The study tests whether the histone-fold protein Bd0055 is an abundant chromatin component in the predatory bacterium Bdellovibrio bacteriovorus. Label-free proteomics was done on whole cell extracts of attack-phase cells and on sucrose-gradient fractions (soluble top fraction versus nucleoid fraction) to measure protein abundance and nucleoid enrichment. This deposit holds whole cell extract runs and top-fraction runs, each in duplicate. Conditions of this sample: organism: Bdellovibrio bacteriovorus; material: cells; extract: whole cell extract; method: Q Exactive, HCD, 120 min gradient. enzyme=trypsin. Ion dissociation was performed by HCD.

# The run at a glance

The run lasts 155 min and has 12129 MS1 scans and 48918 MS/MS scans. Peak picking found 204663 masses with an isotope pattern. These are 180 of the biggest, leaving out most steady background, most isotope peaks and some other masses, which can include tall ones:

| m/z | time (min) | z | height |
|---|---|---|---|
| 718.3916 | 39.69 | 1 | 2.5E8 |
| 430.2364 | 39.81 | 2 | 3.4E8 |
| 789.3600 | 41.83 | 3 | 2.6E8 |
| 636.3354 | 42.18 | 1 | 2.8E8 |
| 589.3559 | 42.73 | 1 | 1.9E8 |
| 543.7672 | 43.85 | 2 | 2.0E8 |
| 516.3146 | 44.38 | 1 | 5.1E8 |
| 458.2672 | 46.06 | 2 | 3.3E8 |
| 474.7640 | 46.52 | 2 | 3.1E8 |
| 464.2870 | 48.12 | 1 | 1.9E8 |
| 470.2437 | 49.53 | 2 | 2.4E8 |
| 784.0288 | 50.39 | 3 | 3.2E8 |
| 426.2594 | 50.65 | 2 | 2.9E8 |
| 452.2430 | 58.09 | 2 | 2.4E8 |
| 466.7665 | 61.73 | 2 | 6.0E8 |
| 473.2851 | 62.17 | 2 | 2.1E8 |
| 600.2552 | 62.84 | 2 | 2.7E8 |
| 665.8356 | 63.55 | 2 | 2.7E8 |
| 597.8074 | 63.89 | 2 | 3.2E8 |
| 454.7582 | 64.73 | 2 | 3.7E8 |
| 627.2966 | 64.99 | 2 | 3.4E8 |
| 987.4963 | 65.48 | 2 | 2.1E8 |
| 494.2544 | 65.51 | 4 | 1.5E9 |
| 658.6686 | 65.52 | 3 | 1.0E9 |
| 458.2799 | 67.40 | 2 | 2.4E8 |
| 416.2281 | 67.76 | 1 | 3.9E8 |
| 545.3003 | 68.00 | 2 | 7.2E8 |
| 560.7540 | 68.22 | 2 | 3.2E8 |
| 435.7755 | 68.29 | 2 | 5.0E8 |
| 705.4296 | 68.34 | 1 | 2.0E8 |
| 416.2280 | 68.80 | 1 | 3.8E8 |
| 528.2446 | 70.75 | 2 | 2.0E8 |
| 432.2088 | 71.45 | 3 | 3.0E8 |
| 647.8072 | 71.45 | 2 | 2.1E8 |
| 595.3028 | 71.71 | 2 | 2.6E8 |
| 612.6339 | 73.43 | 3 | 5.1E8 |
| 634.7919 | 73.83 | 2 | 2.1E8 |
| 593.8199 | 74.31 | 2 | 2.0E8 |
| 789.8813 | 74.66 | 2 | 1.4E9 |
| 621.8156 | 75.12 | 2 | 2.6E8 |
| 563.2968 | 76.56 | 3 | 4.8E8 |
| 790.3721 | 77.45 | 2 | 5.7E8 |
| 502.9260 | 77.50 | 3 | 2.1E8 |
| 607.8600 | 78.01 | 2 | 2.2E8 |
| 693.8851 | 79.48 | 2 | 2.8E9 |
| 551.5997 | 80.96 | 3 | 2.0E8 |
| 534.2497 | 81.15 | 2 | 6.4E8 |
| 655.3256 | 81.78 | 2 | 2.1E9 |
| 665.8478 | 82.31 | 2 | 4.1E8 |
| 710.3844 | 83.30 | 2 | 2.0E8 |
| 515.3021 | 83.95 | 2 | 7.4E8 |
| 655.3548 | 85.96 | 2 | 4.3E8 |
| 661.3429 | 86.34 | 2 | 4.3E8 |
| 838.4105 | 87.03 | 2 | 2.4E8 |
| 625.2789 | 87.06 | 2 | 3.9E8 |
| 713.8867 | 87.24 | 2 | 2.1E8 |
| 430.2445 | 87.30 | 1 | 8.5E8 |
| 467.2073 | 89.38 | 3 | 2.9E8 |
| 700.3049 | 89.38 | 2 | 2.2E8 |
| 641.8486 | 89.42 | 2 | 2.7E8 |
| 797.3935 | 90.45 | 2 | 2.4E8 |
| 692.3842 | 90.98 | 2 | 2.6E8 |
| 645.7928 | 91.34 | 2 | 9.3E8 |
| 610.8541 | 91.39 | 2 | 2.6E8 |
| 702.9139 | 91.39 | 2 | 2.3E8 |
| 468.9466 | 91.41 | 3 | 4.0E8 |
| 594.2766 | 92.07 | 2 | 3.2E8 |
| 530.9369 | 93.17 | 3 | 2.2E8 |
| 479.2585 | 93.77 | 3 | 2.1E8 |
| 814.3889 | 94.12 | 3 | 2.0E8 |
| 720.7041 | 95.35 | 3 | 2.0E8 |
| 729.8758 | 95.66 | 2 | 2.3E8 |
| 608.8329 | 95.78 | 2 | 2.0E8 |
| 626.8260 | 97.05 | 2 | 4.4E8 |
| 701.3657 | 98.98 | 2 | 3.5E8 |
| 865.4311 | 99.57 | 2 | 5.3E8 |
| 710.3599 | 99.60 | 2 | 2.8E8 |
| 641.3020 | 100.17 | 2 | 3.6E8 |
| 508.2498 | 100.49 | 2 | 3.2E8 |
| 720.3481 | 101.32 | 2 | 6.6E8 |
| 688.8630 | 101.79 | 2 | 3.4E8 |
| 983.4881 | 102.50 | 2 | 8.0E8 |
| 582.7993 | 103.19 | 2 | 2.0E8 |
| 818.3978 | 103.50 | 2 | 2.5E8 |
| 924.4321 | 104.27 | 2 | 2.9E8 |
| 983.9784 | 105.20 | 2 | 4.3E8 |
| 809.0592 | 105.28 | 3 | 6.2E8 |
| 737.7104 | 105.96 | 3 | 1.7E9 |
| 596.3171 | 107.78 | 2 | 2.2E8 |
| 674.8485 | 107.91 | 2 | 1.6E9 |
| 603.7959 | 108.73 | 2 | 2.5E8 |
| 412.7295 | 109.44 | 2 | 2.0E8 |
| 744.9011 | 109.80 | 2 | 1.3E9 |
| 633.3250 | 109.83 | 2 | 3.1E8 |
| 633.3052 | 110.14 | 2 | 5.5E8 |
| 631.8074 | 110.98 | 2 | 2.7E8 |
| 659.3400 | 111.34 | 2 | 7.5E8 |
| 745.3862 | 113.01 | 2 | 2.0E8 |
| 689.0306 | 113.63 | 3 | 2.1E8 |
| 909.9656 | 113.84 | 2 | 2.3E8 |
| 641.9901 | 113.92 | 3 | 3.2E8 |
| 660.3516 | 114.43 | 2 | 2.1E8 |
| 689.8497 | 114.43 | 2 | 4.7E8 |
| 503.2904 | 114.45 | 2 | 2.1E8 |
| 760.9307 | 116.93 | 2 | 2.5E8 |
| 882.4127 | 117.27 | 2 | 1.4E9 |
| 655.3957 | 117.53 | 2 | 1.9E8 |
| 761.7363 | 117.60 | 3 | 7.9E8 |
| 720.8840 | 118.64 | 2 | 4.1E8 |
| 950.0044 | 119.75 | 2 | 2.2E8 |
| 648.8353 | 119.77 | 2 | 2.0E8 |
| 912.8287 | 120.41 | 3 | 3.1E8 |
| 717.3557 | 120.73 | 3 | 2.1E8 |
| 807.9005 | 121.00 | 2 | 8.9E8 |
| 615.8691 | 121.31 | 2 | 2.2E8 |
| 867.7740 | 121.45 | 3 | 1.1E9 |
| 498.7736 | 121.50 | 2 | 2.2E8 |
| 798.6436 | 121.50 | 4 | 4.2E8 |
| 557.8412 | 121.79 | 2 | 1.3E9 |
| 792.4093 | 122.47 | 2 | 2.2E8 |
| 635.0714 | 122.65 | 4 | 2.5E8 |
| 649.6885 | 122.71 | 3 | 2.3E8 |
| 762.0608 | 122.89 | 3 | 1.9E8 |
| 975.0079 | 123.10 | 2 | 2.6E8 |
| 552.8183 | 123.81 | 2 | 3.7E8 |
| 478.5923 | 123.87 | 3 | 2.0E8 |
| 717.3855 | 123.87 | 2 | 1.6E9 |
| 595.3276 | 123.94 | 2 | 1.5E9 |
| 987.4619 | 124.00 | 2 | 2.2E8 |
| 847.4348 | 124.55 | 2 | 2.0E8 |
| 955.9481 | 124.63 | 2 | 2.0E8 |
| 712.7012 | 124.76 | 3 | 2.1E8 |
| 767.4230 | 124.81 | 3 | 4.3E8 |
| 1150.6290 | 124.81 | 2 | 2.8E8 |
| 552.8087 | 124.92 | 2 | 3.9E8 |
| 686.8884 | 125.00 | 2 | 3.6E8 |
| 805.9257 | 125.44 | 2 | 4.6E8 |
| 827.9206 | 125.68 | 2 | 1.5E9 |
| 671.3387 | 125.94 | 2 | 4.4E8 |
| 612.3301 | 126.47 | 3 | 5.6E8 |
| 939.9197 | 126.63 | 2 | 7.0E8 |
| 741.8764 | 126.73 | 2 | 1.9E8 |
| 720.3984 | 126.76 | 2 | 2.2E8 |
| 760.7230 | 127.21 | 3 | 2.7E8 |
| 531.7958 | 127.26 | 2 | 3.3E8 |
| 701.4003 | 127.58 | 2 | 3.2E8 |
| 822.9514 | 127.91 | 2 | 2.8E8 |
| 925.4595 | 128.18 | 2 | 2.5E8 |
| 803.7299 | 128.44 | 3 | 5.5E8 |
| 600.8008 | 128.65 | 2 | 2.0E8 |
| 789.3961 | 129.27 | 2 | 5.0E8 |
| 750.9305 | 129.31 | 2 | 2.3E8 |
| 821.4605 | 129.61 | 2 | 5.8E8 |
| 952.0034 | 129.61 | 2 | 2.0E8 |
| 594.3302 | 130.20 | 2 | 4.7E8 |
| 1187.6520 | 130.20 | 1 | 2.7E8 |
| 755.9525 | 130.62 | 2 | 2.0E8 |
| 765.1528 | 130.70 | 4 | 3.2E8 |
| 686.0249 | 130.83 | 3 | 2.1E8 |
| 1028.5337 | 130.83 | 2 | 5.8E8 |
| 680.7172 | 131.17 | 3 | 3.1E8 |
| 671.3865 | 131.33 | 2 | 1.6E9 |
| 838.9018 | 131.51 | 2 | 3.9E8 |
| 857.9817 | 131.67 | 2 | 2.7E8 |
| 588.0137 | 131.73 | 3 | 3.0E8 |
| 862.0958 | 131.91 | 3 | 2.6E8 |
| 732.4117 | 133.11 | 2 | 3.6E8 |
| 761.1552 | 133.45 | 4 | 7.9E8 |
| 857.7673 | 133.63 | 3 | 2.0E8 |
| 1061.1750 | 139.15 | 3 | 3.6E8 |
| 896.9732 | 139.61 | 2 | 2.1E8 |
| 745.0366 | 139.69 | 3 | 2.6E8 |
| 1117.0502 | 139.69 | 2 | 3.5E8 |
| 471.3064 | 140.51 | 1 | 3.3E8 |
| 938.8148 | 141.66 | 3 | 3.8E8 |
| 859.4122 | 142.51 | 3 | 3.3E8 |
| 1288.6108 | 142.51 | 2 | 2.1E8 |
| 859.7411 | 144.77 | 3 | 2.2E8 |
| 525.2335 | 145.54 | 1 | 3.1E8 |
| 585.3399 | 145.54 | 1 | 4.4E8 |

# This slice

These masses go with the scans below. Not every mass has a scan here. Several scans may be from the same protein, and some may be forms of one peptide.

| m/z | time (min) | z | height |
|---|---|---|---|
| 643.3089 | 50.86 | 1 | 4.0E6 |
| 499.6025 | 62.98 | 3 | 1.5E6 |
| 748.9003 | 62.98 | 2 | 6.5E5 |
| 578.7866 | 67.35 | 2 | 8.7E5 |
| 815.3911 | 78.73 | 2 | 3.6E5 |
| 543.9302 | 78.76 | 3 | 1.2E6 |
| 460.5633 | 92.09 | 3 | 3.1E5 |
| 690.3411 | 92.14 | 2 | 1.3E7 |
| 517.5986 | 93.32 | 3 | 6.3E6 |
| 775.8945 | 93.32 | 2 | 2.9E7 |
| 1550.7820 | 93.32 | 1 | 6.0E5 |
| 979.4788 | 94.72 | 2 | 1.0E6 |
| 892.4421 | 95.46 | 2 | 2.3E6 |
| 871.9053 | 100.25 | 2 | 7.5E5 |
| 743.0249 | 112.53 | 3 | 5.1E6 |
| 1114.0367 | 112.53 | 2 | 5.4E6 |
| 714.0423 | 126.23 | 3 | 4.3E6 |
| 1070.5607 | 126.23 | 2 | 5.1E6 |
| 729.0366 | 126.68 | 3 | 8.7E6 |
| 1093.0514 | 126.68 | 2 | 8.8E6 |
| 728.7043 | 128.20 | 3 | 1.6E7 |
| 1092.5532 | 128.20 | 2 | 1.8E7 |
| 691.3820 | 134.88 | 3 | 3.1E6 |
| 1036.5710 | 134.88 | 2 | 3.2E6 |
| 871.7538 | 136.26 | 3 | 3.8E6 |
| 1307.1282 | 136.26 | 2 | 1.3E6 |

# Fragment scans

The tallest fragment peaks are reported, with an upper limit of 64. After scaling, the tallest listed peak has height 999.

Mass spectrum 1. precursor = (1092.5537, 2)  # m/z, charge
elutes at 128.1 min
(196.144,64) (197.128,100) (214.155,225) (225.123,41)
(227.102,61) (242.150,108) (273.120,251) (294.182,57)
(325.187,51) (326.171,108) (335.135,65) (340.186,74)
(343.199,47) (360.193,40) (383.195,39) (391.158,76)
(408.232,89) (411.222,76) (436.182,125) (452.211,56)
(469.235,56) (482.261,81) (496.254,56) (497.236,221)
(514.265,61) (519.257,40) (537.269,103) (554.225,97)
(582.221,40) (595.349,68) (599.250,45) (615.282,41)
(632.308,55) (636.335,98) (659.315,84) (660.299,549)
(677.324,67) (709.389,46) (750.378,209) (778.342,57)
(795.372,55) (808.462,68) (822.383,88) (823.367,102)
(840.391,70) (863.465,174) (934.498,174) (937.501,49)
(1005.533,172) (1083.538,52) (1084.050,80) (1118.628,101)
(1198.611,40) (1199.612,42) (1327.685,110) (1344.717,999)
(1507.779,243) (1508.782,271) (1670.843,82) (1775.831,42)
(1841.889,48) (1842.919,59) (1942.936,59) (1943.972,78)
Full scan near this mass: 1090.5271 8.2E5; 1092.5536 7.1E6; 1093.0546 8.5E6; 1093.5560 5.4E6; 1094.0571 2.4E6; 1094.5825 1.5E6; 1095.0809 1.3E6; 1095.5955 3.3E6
Interpretation: QITGNYYPELAALNVENFK 99%
Source protein: Outer membrane protein TolC (tolC, P02930, Escherichia coli)
Fragment annotation:
  214.155 a2+
  225.123 b2-NH3+
  227.102 internal-PE
  242.150 b2+
  273.120 internal-TGN
  294.182 y2+
  325.187 b3-H2O+
  326.171 b3-NH3+
  335.135 internal-GNY
  340.186 internal-PEL
  343.199 b3+
  383.195 b4-NH3+
  408.232 y3+
  411.222 internal-PELA
  436.182 internal-TGNY
  482.261 internal-PELAA
  496.254 b5-H2O+
  497.236 b5-NH3+
  514.265 b5+
  519.257 y4-H2O+
  537.269 y4+
  595.349 internal-PELAAL
  636.335 y5+
  659.315 b6-H2O+
  660.299 b6-NH3+
  677.324 b6+
  750.378 y6+
  822.383 b7-H2O+
  823.367 b7-NH3+
  840.391 b7+
  863.465 y7+
  934.498 y8+
  1005.533 y9+
  1083.538 p-H2O++
  1084.050 p-NH3++
  1118.628 y10+
  1327.685 y12-NH3+
  1344.717 y12+
  1507.779 y13+
  1508.782 y13+ isotope
  1670.843 y14+
  1841.889 y16+
  1942.936 y17+

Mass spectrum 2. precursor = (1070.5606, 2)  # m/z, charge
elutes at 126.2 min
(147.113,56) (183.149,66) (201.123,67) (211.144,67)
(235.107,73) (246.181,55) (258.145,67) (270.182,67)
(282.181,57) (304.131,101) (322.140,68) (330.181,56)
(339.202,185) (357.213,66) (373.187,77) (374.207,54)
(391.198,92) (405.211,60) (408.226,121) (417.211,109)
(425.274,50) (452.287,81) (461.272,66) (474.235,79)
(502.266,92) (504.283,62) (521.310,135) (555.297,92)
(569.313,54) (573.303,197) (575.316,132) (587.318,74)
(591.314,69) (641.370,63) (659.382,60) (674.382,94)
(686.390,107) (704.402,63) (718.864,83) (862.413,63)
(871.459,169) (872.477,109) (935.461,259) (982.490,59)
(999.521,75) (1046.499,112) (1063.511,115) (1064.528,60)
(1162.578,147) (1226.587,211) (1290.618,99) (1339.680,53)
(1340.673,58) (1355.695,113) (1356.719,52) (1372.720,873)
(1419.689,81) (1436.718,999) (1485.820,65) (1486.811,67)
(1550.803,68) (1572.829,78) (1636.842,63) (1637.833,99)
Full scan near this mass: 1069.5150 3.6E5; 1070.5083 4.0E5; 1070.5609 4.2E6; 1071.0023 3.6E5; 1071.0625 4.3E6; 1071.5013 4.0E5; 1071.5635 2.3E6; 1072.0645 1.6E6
Interpretation: VGLSFSLPIYQGGM[Oxidation]VNSQVK 99%
Source protein: Outer membrane protein TolC (tolC, P02930, Escherichia coli)
Fragment annotation:
  147.113 y1+
  183.149 internal-LP-CO
  201.123 internal-LS
  211.144 internal-LP
  235.107 internal-SF
  246.181 y2+
  258.145 internal-GLS
  270.182 b3+
  304.131 internal-GM[Oxidation]V
  322.140 internal-SFS
  339.202 b4-H2O+
  357.213 b4+
  374.207 internal-PIY
  405.211 internal-IYQ
  461.272 y4+
  502.266 internal-PIYQ
  504.283 b5+
  573.303 b6-H2O+
  575.316 y5+
  591.314 b6+
  674.382 y6+
  686.390 b7-H2O+
  704.402 b7+
  718.864 y13++
  871.459 y9-CH4SO+
  935.461 y9+
  999.521 y10-CH4SO+
  1046.499 y10-NH3+
  1063.511 y10+
  1162.578 y11-CH4SO+
  1226.587 y11+
  1339.680 y12+
  1340.673 y12+ isotope
  1372.720 y13-CH4SO+
  1419.689 y13-NH3+
  1436.718 y13+
  1572.829 y15-CH4SO+
  1636.842 y15+
  1637.833 y15+ isotope

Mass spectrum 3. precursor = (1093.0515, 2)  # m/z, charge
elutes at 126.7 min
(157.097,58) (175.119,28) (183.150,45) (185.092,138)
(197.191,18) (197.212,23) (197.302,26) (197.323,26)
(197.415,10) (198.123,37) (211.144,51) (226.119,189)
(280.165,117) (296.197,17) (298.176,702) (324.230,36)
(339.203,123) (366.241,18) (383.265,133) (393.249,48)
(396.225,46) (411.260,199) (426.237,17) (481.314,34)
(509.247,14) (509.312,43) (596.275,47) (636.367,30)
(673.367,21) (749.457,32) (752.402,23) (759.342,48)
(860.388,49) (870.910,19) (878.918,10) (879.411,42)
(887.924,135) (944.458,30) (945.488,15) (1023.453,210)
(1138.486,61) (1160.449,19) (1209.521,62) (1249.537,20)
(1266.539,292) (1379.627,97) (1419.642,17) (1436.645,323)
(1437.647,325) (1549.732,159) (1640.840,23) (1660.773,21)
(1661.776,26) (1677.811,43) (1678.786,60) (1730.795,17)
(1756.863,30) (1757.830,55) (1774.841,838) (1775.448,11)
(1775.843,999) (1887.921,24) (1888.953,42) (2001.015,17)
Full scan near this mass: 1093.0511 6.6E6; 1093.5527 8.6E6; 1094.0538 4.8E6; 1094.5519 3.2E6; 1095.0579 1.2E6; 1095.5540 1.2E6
Interpretation: SPLLPQLGLGADYTYSNGYR 99%
Source protein: Outer membrane protein TolC (tolC, P02930, Escherichia coli)
Fragment annotation:
  157.097 a2+
  175.119 y1+
  183.150 internal-PL-CO
  185.092 b2+
  198.123 internal-PQ-CO
  211.144 internal-PL
  226.119 internal-PQ
  280.165 b3-H2O+
  298.176 b3+
  324.230 internal-PLL
  339.203 internal-LPQ
  383.265 a4+
  393.249 b4-H2O+
  396.225 internal-PQLG
  411.260 b4+
  509.247 y4+
  509.312 internal-PQLGL
  596.275 y5+
  636.367 b6+
  749.457 b7+
  759.342 y6+
  860.388 y7+
  878.918 y16-H2O++
  879.411 y16-NH3++
  887.924 y16++
  944.458 y17++
  1023.453 y8+
  1138.486 y9+
  1209.521 y10+
  1266.539 y11+
  1379.627 y12+
  1436.645 y13+
  1437.647 y13+ isotope
  1549.732 y14+
  1660.773 y15-NH3+
  1661.776 y15-NH3+ isotope
  1757.830 y16-NH3+
  1774.841 y16+
  1775.843 y16+ isotope
  1887.921 y17+
  2001.015 y18+

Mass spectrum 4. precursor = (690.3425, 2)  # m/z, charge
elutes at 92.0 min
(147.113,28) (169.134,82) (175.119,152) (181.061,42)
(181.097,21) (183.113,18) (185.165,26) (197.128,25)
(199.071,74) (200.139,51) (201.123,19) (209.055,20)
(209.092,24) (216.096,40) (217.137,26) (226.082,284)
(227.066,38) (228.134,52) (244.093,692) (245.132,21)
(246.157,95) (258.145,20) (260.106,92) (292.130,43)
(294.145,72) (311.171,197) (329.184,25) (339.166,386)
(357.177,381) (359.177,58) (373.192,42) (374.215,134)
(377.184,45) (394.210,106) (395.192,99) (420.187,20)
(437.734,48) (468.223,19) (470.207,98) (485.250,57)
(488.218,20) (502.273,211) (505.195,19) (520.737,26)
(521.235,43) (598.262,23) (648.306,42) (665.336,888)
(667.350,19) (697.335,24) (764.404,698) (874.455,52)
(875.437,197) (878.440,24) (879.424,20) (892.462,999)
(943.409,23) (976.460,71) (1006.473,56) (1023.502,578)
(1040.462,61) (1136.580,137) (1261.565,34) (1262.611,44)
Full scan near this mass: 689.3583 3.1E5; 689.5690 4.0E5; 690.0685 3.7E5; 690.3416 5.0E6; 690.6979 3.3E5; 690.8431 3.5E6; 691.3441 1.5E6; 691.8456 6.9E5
Interpretation: ENLMQVYQQAR 99%
Source protein: Outer membrane protein TolC (tolC, P02930, Escherichia coli)
Fragment annotation:
  175.119 y1+
  200.139 internal-NL-CO
  216.096 a2+
  217.137 internal-LM-CO
  226.082 b2-H2O+
  227.066 b2-NH3+
  228.134 internal-NL
  244.093 b2+
  245.132 internal-LM
  246.157 y2+
  260.106 internal-MQ
  292.130 internal-YQ
  329.184 a3+
  339.166 b3-H2O+
  357.177 b3+
  359.177 internal-NLM
  373.192 internal-LMQ
  374.215 y3+
  420.187 internal-YQQ
  470.207 b4-H2O+
  485.250 y4-NH3+
  488.218 b4+
  502.273 y4+
  598.262 b5-H2O+
  648.306 y5-NH3+
  665.336 y5+
  697.335 b6-H2O+
  764.404 y6+
  875.437 y7-NH3+
  892.462 y7+
  1006.473 b8+
  1023.502 y8+
  1136.580 y9+

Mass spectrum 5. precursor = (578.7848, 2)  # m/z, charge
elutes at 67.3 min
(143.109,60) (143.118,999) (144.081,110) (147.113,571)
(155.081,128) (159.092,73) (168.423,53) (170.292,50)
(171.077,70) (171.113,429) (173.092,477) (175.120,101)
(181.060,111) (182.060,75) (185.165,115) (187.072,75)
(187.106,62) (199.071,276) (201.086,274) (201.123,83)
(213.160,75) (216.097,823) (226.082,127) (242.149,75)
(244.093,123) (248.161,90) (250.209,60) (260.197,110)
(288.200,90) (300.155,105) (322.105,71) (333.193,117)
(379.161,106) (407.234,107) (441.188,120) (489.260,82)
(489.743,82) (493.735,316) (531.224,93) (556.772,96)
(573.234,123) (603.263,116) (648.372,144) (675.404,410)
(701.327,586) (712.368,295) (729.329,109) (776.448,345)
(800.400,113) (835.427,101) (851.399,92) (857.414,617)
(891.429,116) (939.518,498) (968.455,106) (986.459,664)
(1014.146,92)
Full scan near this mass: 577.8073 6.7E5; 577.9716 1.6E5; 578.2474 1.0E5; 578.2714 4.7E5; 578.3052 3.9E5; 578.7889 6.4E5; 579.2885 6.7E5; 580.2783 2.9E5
Interpretation: not identified

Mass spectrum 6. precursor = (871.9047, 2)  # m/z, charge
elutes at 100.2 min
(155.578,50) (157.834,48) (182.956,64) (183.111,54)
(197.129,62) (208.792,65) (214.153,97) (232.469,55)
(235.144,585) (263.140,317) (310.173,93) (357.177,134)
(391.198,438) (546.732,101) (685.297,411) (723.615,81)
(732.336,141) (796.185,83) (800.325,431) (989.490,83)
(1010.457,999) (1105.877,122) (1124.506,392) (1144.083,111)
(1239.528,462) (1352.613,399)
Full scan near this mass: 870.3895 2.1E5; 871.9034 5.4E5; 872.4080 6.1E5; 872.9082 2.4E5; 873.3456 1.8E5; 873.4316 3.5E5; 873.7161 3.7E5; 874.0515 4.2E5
Interpretation: YVQLDNPIDC[Carbamidomethyl]AGSYK 99%
Source protein: 7-methyl-GTP pyrophosphatase (Bd2448, Q6MKE8)
Fragment annotation:
  235.144 a2+
  263.140 b2+
  310.173 y2+
  357.177 internal-QLD
  391.198 b3+
  685.297 y6+
  732.336 y13-NH3++
  800.325 y7+
  1010.457 y9+
  1124.506 y10+
  1239.528 y11+
  1352.613 y12+

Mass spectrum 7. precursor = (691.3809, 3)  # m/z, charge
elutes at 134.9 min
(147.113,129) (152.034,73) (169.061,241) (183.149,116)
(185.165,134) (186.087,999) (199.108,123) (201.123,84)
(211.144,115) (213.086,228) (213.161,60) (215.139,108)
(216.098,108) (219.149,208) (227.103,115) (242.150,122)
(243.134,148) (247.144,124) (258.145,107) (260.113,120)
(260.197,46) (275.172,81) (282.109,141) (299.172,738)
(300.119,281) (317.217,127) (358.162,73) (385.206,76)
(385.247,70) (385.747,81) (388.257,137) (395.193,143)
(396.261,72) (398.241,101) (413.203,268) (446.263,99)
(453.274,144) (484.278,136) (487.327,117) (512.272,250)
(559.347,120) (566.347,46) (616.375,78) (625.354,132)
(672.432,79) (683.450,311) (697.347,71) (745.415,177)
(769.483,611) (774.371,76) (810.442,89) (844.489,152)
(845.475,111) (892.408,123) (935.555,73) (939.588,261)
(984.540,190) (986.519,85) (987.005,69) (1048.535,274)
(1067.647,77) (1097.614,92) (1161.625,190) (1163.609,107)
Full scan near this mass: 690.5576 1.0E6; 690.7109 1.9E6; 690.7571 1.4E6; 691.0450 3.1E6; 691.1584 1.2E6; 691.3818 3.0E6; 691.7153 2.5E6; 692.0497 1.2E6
Interpretation: IESQDFTAIQGLPLIELGK 99%
Source protein: 7-methyl-GTP pyrophosphatase (Bd2448, Q6MKE8)
Fragment annotation:
  147.113 y1+
  215.139 a2+
  243.134 b2+
  317.217 y3+
  385.247 y7++
  446.263 y4+
  559.347 y5+
  672.432 y6+
  769.483 y7+
  892.408 b8+
  939.588 y9+
  1067.647 y10+

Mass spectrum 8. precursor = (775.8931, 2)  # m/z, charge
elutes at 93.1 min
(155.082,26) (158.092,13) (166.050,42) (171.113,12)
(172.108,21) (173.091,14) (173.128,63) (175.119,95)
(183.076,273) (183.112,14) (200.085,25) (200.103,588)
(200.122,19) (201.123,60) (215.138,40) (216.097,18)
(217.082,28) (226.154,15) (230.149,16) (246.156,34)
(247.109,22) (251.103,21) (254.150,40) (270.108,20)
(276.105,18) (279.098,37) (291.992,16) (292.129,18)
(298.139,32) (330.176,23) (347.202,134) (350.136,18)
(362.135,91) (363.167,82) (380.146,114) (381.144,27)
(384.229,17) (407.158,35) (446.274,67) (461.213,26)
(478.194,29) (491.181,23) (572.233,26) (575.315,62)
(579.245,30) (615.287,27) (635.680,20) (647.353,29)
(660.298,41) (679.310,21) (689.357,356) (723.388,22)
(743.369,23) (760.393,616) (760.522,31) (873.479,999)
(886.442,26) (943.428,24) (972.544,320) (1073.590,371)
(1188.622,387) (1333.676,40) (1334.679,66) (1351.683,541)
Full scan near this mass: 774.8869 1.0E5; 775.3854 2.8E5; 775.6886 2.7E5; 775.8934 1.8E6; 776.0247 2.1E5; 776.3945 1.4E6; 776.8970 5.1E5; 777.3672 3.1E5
Interpretation: AQYDTVLANEVTAR 99%
Source protein: Outer membrane protein TolC (tolC, P02930, Escherichia coli)
Fragment annotation:
  155.082 internal-TA-H2O
  158.092 y1-NH3+
  172.108 a2+
  173.091 internal-TA
  173.128 internal-TV-CO
  175.119 y1+
  183.076 b2-NH3+
  183.112 internal-TV-H2O
  200.103 b2+
  201.123 internal-TV
  217.082 internal-DT
  246.156 y2+
  251.103 internal-YD-CO
  279.098 internal-YD
  292.129 internal-QY
  330.176 y3-NH3+
  347.202 y3+
  362.135 internal-YDT-H2O
  363.167 b3+
  380.146 internal-YDT
  407.158 internal-QYD
  446.274 y4+
  478.194 b4+
  575.315 y5+
  579.245 b5+
  660.298 b6-H2O+
  689.357 y6+
  743.369 y7-NH3+
  760.393 y7+
  873.479 y8+
  972.544 y9+
  1073.590 y10+
  1188.622 y11+
  1333.676 y12-H2O+
  1351.683 y12+

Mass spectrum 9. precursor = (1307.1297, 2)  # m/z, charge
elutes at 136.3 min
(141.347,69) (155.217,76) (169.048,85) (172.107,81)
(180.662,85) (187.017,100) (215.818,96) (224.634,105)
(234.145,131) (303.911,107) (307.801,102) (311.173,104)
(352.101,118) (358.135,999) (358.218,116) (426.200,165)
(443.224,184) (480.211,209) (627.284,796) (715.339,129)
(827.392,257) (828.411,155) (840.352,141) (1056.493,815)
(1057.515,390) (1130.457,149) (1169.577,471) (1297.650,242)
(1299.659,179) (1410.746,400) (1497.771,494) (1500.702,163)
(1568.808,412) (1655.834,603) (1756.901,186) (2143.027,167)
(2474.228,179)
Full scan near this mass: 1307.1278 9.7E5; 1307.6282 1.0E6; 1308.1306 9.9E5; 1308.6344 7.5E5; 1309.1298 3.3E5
Interpretation: DANGINSNATSASLQLTQSIFDMSK 99%
Source protein: Outer membrane protein TolC (tolC, P02930, Escherichia coli)
Fragment annotation:
  234.145 y2+
  358.135 b4+
  480.211 y4+
  627.284 y5+
  827.392 y7+
  828.411 y15++
  840.352 b9-NH3+
  1056.493 y9+
  1169.577 y10+
  1297.650 y11+
  1410.746 y12+
  1497.771 y13+
  1568.808 y14+
  1655.834 y15+
  1756.901 y16+
  2143.027 y20+

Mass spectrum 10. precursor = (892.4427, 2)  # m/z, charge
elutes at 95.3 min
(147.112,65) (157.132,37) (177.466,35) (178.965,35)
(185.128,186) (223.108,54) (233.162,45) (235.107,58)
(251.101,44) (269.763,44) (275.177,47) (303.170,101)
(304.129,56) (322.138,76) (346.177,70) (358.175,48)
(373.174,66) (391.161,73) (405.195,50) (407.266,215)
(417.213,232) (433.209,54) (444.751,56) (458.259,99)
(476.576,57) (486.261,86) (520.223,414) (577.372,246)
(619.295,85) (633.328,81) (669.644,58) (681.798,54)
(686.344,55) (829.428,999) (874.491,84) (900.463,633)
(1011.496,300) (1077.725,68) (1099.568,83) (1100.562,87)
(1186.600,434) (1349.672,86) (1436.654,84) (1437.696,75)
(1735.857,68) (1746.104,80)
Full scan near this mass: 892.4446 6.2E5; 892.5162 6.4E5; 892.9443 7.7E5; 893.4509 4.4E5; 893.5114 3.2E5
Interpretation: LAYSYSAQAPLVDEEK 99%
Source protein: 7-methyl-GTP pyrophosphatase (Bd2448, Q6MKE8)
Fragment annotation:
  147.112 y1+
  157.132 a2+
  185.128 b2+
  223.108 internal-YS-CO
  235.107 internal-AY
  251.101 internal-YS
  304.129 internal-AYS-H2O
  322.138 internal-AYS
  405.195 y3+
  417.213 b4-H2O+
  520.223 y4+
  619.295 y5+
  829.428 y7+
  900.463 y8+
  1011.496 y9-NH3+
  1099.568 y10+
  1186.600 y11+
  1349.672 y12+

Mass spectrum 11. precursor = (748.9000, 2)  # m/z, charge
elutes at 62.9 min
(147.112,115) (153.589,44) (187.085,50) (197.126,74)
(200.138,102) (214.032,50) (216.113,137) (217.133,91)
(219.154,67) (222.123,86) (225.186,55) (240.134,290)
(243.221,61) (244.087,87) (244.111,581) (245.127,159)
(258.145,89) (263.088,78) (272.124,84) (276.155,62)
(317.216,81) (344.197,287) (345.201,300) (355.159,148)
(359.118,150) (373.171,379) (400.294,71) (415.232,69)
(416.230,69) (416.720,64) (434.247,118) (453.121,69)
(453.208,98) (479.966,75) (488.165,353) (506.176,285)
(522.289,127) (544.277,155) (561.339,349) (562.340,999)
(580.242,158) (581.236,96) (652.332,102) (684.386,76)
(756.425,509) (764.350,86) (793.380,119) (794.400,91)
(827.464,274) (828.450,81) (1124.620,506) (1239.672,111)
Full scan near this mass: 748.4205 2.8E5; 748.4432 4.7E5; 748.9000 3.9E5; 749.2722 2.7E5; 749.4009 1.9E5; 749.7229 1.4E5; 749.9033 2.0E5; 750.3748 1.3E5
Interpretation: EKDPSLAPQALAEK 99%
Source protein: 7-methyl-GTP pyrophosphatase (Bd2448, Q6MKE8)
Fragment annotation:
  147.112 y1+
  240.134 b2-H2O+
  258.145 b2+
  276.155 y2+
  355.159 b3-H2O+
  373.171 b3+
  652.332 b6-H2O+
  684.386 y13++
  756.425 y7+
  827.464 y8+
  1124.620 y11+
  1239.672 y12+

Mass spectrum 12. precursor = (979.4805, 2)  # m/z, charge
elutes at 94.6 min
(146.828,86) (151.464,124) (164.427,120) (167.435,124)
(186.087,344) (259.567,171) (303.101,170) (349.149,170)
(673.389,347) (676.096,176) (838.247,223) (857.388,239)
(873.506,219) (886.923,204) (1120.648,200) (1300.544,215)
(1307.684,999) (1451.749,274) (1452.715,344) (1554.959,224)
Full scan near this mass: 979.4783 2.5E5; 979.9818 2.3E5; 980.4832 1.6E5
Interpretation: ANYSAGSPSSYTVGLEAGVK 90%
Source protein: Outer membrane protein beta-barrel domain-containing protein (Bd3067, Q6MIT1)
Fragment annotation:
  186.087 b2+
  349.149 b3+
  673.389 y7+
  873.506 y9+
  886.923 y18++
  1307.684 y13+
  1451.749 y15+

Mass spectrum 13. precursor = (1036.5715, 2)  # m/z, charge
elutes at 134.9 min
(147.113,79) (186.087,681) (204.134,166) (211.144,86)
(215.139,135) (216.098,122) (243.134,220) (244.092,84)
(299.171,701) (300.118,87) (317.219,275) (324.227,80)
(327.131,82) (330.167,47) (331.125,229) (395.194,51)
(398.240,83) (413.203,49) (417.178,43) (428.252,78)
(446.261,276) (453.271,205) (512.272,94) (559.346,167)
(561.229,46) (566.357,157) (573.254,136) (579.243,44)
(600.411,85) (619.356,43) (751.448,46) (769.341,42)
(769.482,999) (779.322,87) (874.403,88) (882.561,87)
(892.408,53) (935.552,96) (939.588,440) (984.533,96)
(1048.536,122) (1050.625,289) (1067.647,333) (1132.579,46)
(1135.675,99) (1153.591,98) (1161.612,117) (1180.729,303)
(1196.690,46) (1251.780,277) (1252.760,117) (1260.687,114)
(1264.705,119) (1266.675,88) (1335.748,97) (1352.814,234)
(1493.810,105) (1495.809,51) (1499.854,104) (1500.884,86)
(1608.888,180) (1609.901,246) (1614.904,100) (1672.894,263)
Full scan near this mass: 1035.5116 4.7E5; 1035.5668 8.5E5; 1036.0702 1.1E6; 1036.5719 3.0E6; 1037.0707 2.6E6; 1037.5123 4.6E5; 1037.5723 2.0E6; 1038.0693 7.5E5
The same neutral mass as scan 7, in a different charge state and at about the same time. Recurring here: scan 7's b8+, y1+, y3+, y4+, y5+, y7+, y9+ and y10+.
Interpretation: IESQDFTAIQGLPLIELGK 99%
Source protein: 7-methyl-GTP pyrophosphatase (Bd2448, Q6MKE8)
Fragment annotation:
  147.113 y1+
  186.087 internal-QG
  204.134 y2+
  211.144 internal-LP
  215.139 a2+
  216.098 internal-SQ
  243.134 b2+
  244.092 internal-QD
  299.171 internal-IQG
  317.219 y3+
  324.227 internal-LPL
  330.167 b3+
  331.125 internal-SQD
  428.252 y4-H2O+
  446.261 y4+
  453.271 internal-PLIE
  559.346 y5+
  566.357 internal-PLIEL
  573.254 b5+
  769.482 y7+
  874.403 b8-H2O+
  882.561 y8+
  892.408 b8+
  939.588 y9+
  1050.625 y10-NH3+
  1067.647 y10+
  1180.729 y11+
  1352.814 y13+
  1614.904 y15+
Another precursor seems to contribute: ADIDYGTAESLTAYGIIGLK, charge 2, m/z 1036.04; its peaks: y6+ 600.411, y9+ 935.552, y11+ 1135.675, y13+ 1335.748

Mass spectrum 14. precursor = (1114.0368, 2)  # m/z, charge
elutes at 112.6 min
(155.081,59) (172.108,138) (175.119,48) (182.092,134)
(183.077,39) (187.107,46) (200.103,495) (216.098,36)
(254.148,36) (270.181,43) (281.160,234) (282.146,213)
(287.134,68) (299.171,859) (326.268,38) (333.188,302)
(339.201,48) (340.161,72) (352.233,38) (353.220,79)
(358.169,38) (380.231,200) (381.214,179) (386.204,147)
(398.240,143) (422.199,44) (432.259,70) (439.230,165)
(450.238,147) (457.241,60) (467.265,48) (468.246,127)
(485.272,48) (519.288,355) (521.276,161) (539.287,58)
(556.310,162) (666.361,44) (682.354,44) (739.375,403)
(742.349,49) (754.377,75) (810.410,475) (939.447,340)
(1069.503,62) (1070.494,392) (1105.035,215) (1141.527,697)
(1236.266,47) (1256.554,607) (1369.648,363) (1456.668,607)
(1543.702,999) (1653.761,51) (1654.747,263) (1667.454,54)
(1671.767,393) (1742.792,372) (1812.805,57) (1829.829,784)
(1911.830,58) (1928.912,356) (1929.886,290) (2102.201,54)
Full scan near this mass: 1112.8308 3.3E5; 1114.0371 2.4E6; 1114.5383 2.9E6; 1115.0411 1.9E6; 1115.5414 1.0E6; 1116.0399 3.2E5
Interpretation: QAVVSAQSSLDAMEAGYSVGTR 99%
Source protein: Outer membrane protein TolC (tolC, P02930, Escherichia coli)
Fragment annotation:
  172.108 a2+
  175.119 y1+
  182.092 b2-H2O+
  183.077 b2-NH3+
  187.107 internal-VS
  200.103 b2+
  216.098 internal-QS
  270.181 internal-AVV
  281.160 b3-H2O+
  282.146 b3-NH3+
  287.134 internal-SAQ
  299.171 b3+
  333.188 y3+
  380.231 b4-H2O+
  381.214 b4-NH3+
  386.204 internal-VSAQ
  398.240 b4+
  432.259 y4+
  467.265 b5-H2O+
  468.246 b5-NH3+
  485.272 b5+
  519.288 y5+
  539.287 b6-NH3+
  556.310 b6+
  666.361 b7-H2O+
  682.354 y6+
  739.375 y7+
  754.377 b8-NH3+
  810.410 y8+
  939.447 y9+
  1069.503 b11-NH3+
  1070.494 y10+
  1105.035 p-H2O++
  1141.527 y11+
  1256.554 y12+
  1369.648 y13+
  1456.668 y14+
  1543.702 y15+
  1653.761 y16-H2O+
  1654.747 y16-NH3+
  1671.767 y16+
  1742.792 y17+
  1812.805 y18-NH3+
  1829.829 y18+
  1928.912 y19+

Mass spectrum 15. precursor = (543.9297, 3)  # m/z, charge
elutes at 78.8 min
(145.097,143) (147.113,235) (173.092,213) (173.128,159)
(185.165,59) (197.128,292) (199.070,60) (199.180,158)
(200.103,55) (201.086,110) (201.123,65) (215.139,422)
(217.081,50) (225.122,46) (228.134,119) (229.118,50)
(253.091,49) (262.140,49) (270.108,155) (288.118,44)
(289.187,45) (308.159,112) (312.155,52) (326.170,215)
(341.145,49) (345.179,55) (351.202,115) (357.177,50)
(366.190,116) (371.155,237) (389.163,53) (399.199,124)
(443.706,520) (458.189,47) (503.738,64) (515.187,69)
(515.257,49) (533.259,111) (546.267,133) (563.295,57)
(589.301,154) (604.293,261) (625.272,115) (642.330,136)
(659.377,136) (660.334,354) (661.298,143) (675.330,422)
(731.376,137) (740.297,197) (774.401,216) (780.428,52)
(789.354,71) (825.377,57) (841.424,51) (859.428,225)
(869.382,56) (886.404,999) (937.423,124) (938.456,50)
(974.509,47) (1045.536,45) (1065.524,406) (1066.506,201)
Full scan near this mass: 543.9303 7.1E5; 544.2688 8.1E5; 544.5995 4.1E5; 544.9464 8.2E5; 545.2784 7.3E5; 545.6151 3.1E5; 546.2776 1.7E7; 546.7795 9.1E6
Interpretation: EITAESIPQDFHDK 99%
Source protein: S-adenosylmethionine-dependent methyltransferase domain-containing protein (Bd3615, Q6MHD5)
Fragment annotation:
  147.113 y1+
  200.103 y3++
  215.139 a2+
  225.122 b2-H2O+
  262.140 y2+
  270.108 internal-AES-H2O
  288.118 internal-AES
  326.170 b3-H2O+
  341.145 internal-PQD
  389.163 internal-TAES
  399.199 y3+
  443.706 y7++
  515.187 internal-DFHD
  546.267 y4+
  625.272 internal-PQDFH
  661.298 y5+
  740.297 internal-PQDFHD
  789.354 y6+
  841.424 b8+
  869.382 y7-NH3+
  886.404 y7+
  1066.506 b10-H2O+

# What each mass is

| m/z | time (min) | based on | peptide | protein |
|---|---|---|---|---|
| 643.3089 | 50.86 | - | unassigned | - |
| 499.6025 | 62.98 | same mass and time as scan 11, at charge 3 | EKDPSLAPQALAEK | Bd2448 |
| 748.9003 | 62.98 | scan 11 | EKDPSLAPQALAEK | Bd2448 |
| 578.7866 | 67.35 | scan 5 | unassigned | - |
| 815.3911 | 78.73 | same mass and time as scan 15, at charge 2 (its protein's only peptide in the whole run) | EITAESIPQDFHDK | S-adenosylmethionine-dependent methyltransferase domain-containing protein (Q6MHD5) (rests on one peptide) |
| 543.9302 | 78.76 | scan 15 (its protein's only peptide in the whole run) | EITAESIPQDFHDK | S-adenosylmethionine-dependent methyltransferase domain-containing protein (Q6MHD5) (rests on one peptide) |
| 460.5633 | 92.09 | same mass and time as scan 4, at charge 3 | ENLMQVYQQAR | tolC |
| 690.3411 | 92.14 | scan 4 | ENLMQVYQQAR | tolC |
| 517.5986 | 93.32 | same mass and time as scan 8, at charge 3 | AQYDTVLANEVTAR | tolC |
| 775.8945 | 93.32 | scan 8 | AQYDTVLANEVTAR | tolC |
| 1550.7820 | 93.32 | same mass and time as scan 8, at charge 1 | AQYDTVLANEVTAR | tolC |
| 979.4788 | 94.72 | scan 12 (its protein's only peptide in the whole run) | ANYSAGSPSSYTVGLEAGVK | Outer membrane protein beta-barrel domain-containing protein (Q6MIT1) (rests on one peptide) |
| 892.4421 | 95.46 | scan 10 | LAYSYSAQAPLVDEEK | Bd2448 |
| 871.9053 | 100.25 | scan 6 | YVQLDNPIDC[Carbamidomethyl]AGSYK | Bd2448 |
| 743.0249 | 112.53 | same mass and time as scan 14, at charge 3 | QAVVSAQSSLDAMEAGYSVGTR | tolC |
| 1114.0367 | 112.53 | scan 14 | QAVVSAQSSLDAMEAGYSVGTR | tolC |
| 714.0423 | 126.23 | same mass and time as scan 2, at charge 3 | VGLSFSLPIYQGGM[Oxidation]VNSQVK | tolC |
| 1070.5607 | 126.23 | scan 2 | VGLSFSLPIYQGGM[Oxidation]VNSQVK | tolC |
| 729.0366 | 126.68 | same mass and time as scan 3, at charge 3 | SPLLPQLGLGADYTYSNGYR | tolC |
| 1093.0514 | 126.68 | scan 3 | SPLLPQLGLGADYTYSNGYR | tolC |
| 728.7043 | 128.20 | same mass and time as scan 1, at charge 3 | QITGNYYPELAALNVENFK | tolC |
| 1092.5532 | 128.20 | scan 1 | QITGNYYPELAALNVENFK | tolC |
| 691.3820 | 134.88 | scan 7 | IESQDFTAIQGLPLIELGK | Bd2448 |
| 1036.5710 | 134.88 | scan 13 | IESQDFTAIQGLPLIELGK | Bd2448 |
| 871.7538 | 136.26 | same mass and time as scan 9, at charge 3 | DANGINSNATSASLQLTQSIFDMSK | tolC |
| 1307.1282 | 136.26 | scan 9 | DANGINSNATSASLQLTQSIFDMSK | tolC |

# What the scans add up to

- Scans 1, 2, 3, 4, 8, 9 and 14: 7 peptides of Outer membrane protein TolC (tolC, P02930, Escherichia coli). These scans cover residues 23-33, 58-102, 181-194, 206-224, 306-325 and 368-389 of its 493 residues.
- Scans 6, 7, 10, 11 and 13: 4 peptides of 7-methyl-GTP pyrophosphatase (Bd2448, Q6MKE8). These scans cover residues 22-51, 138-152 and 164-182 of its 189 residues.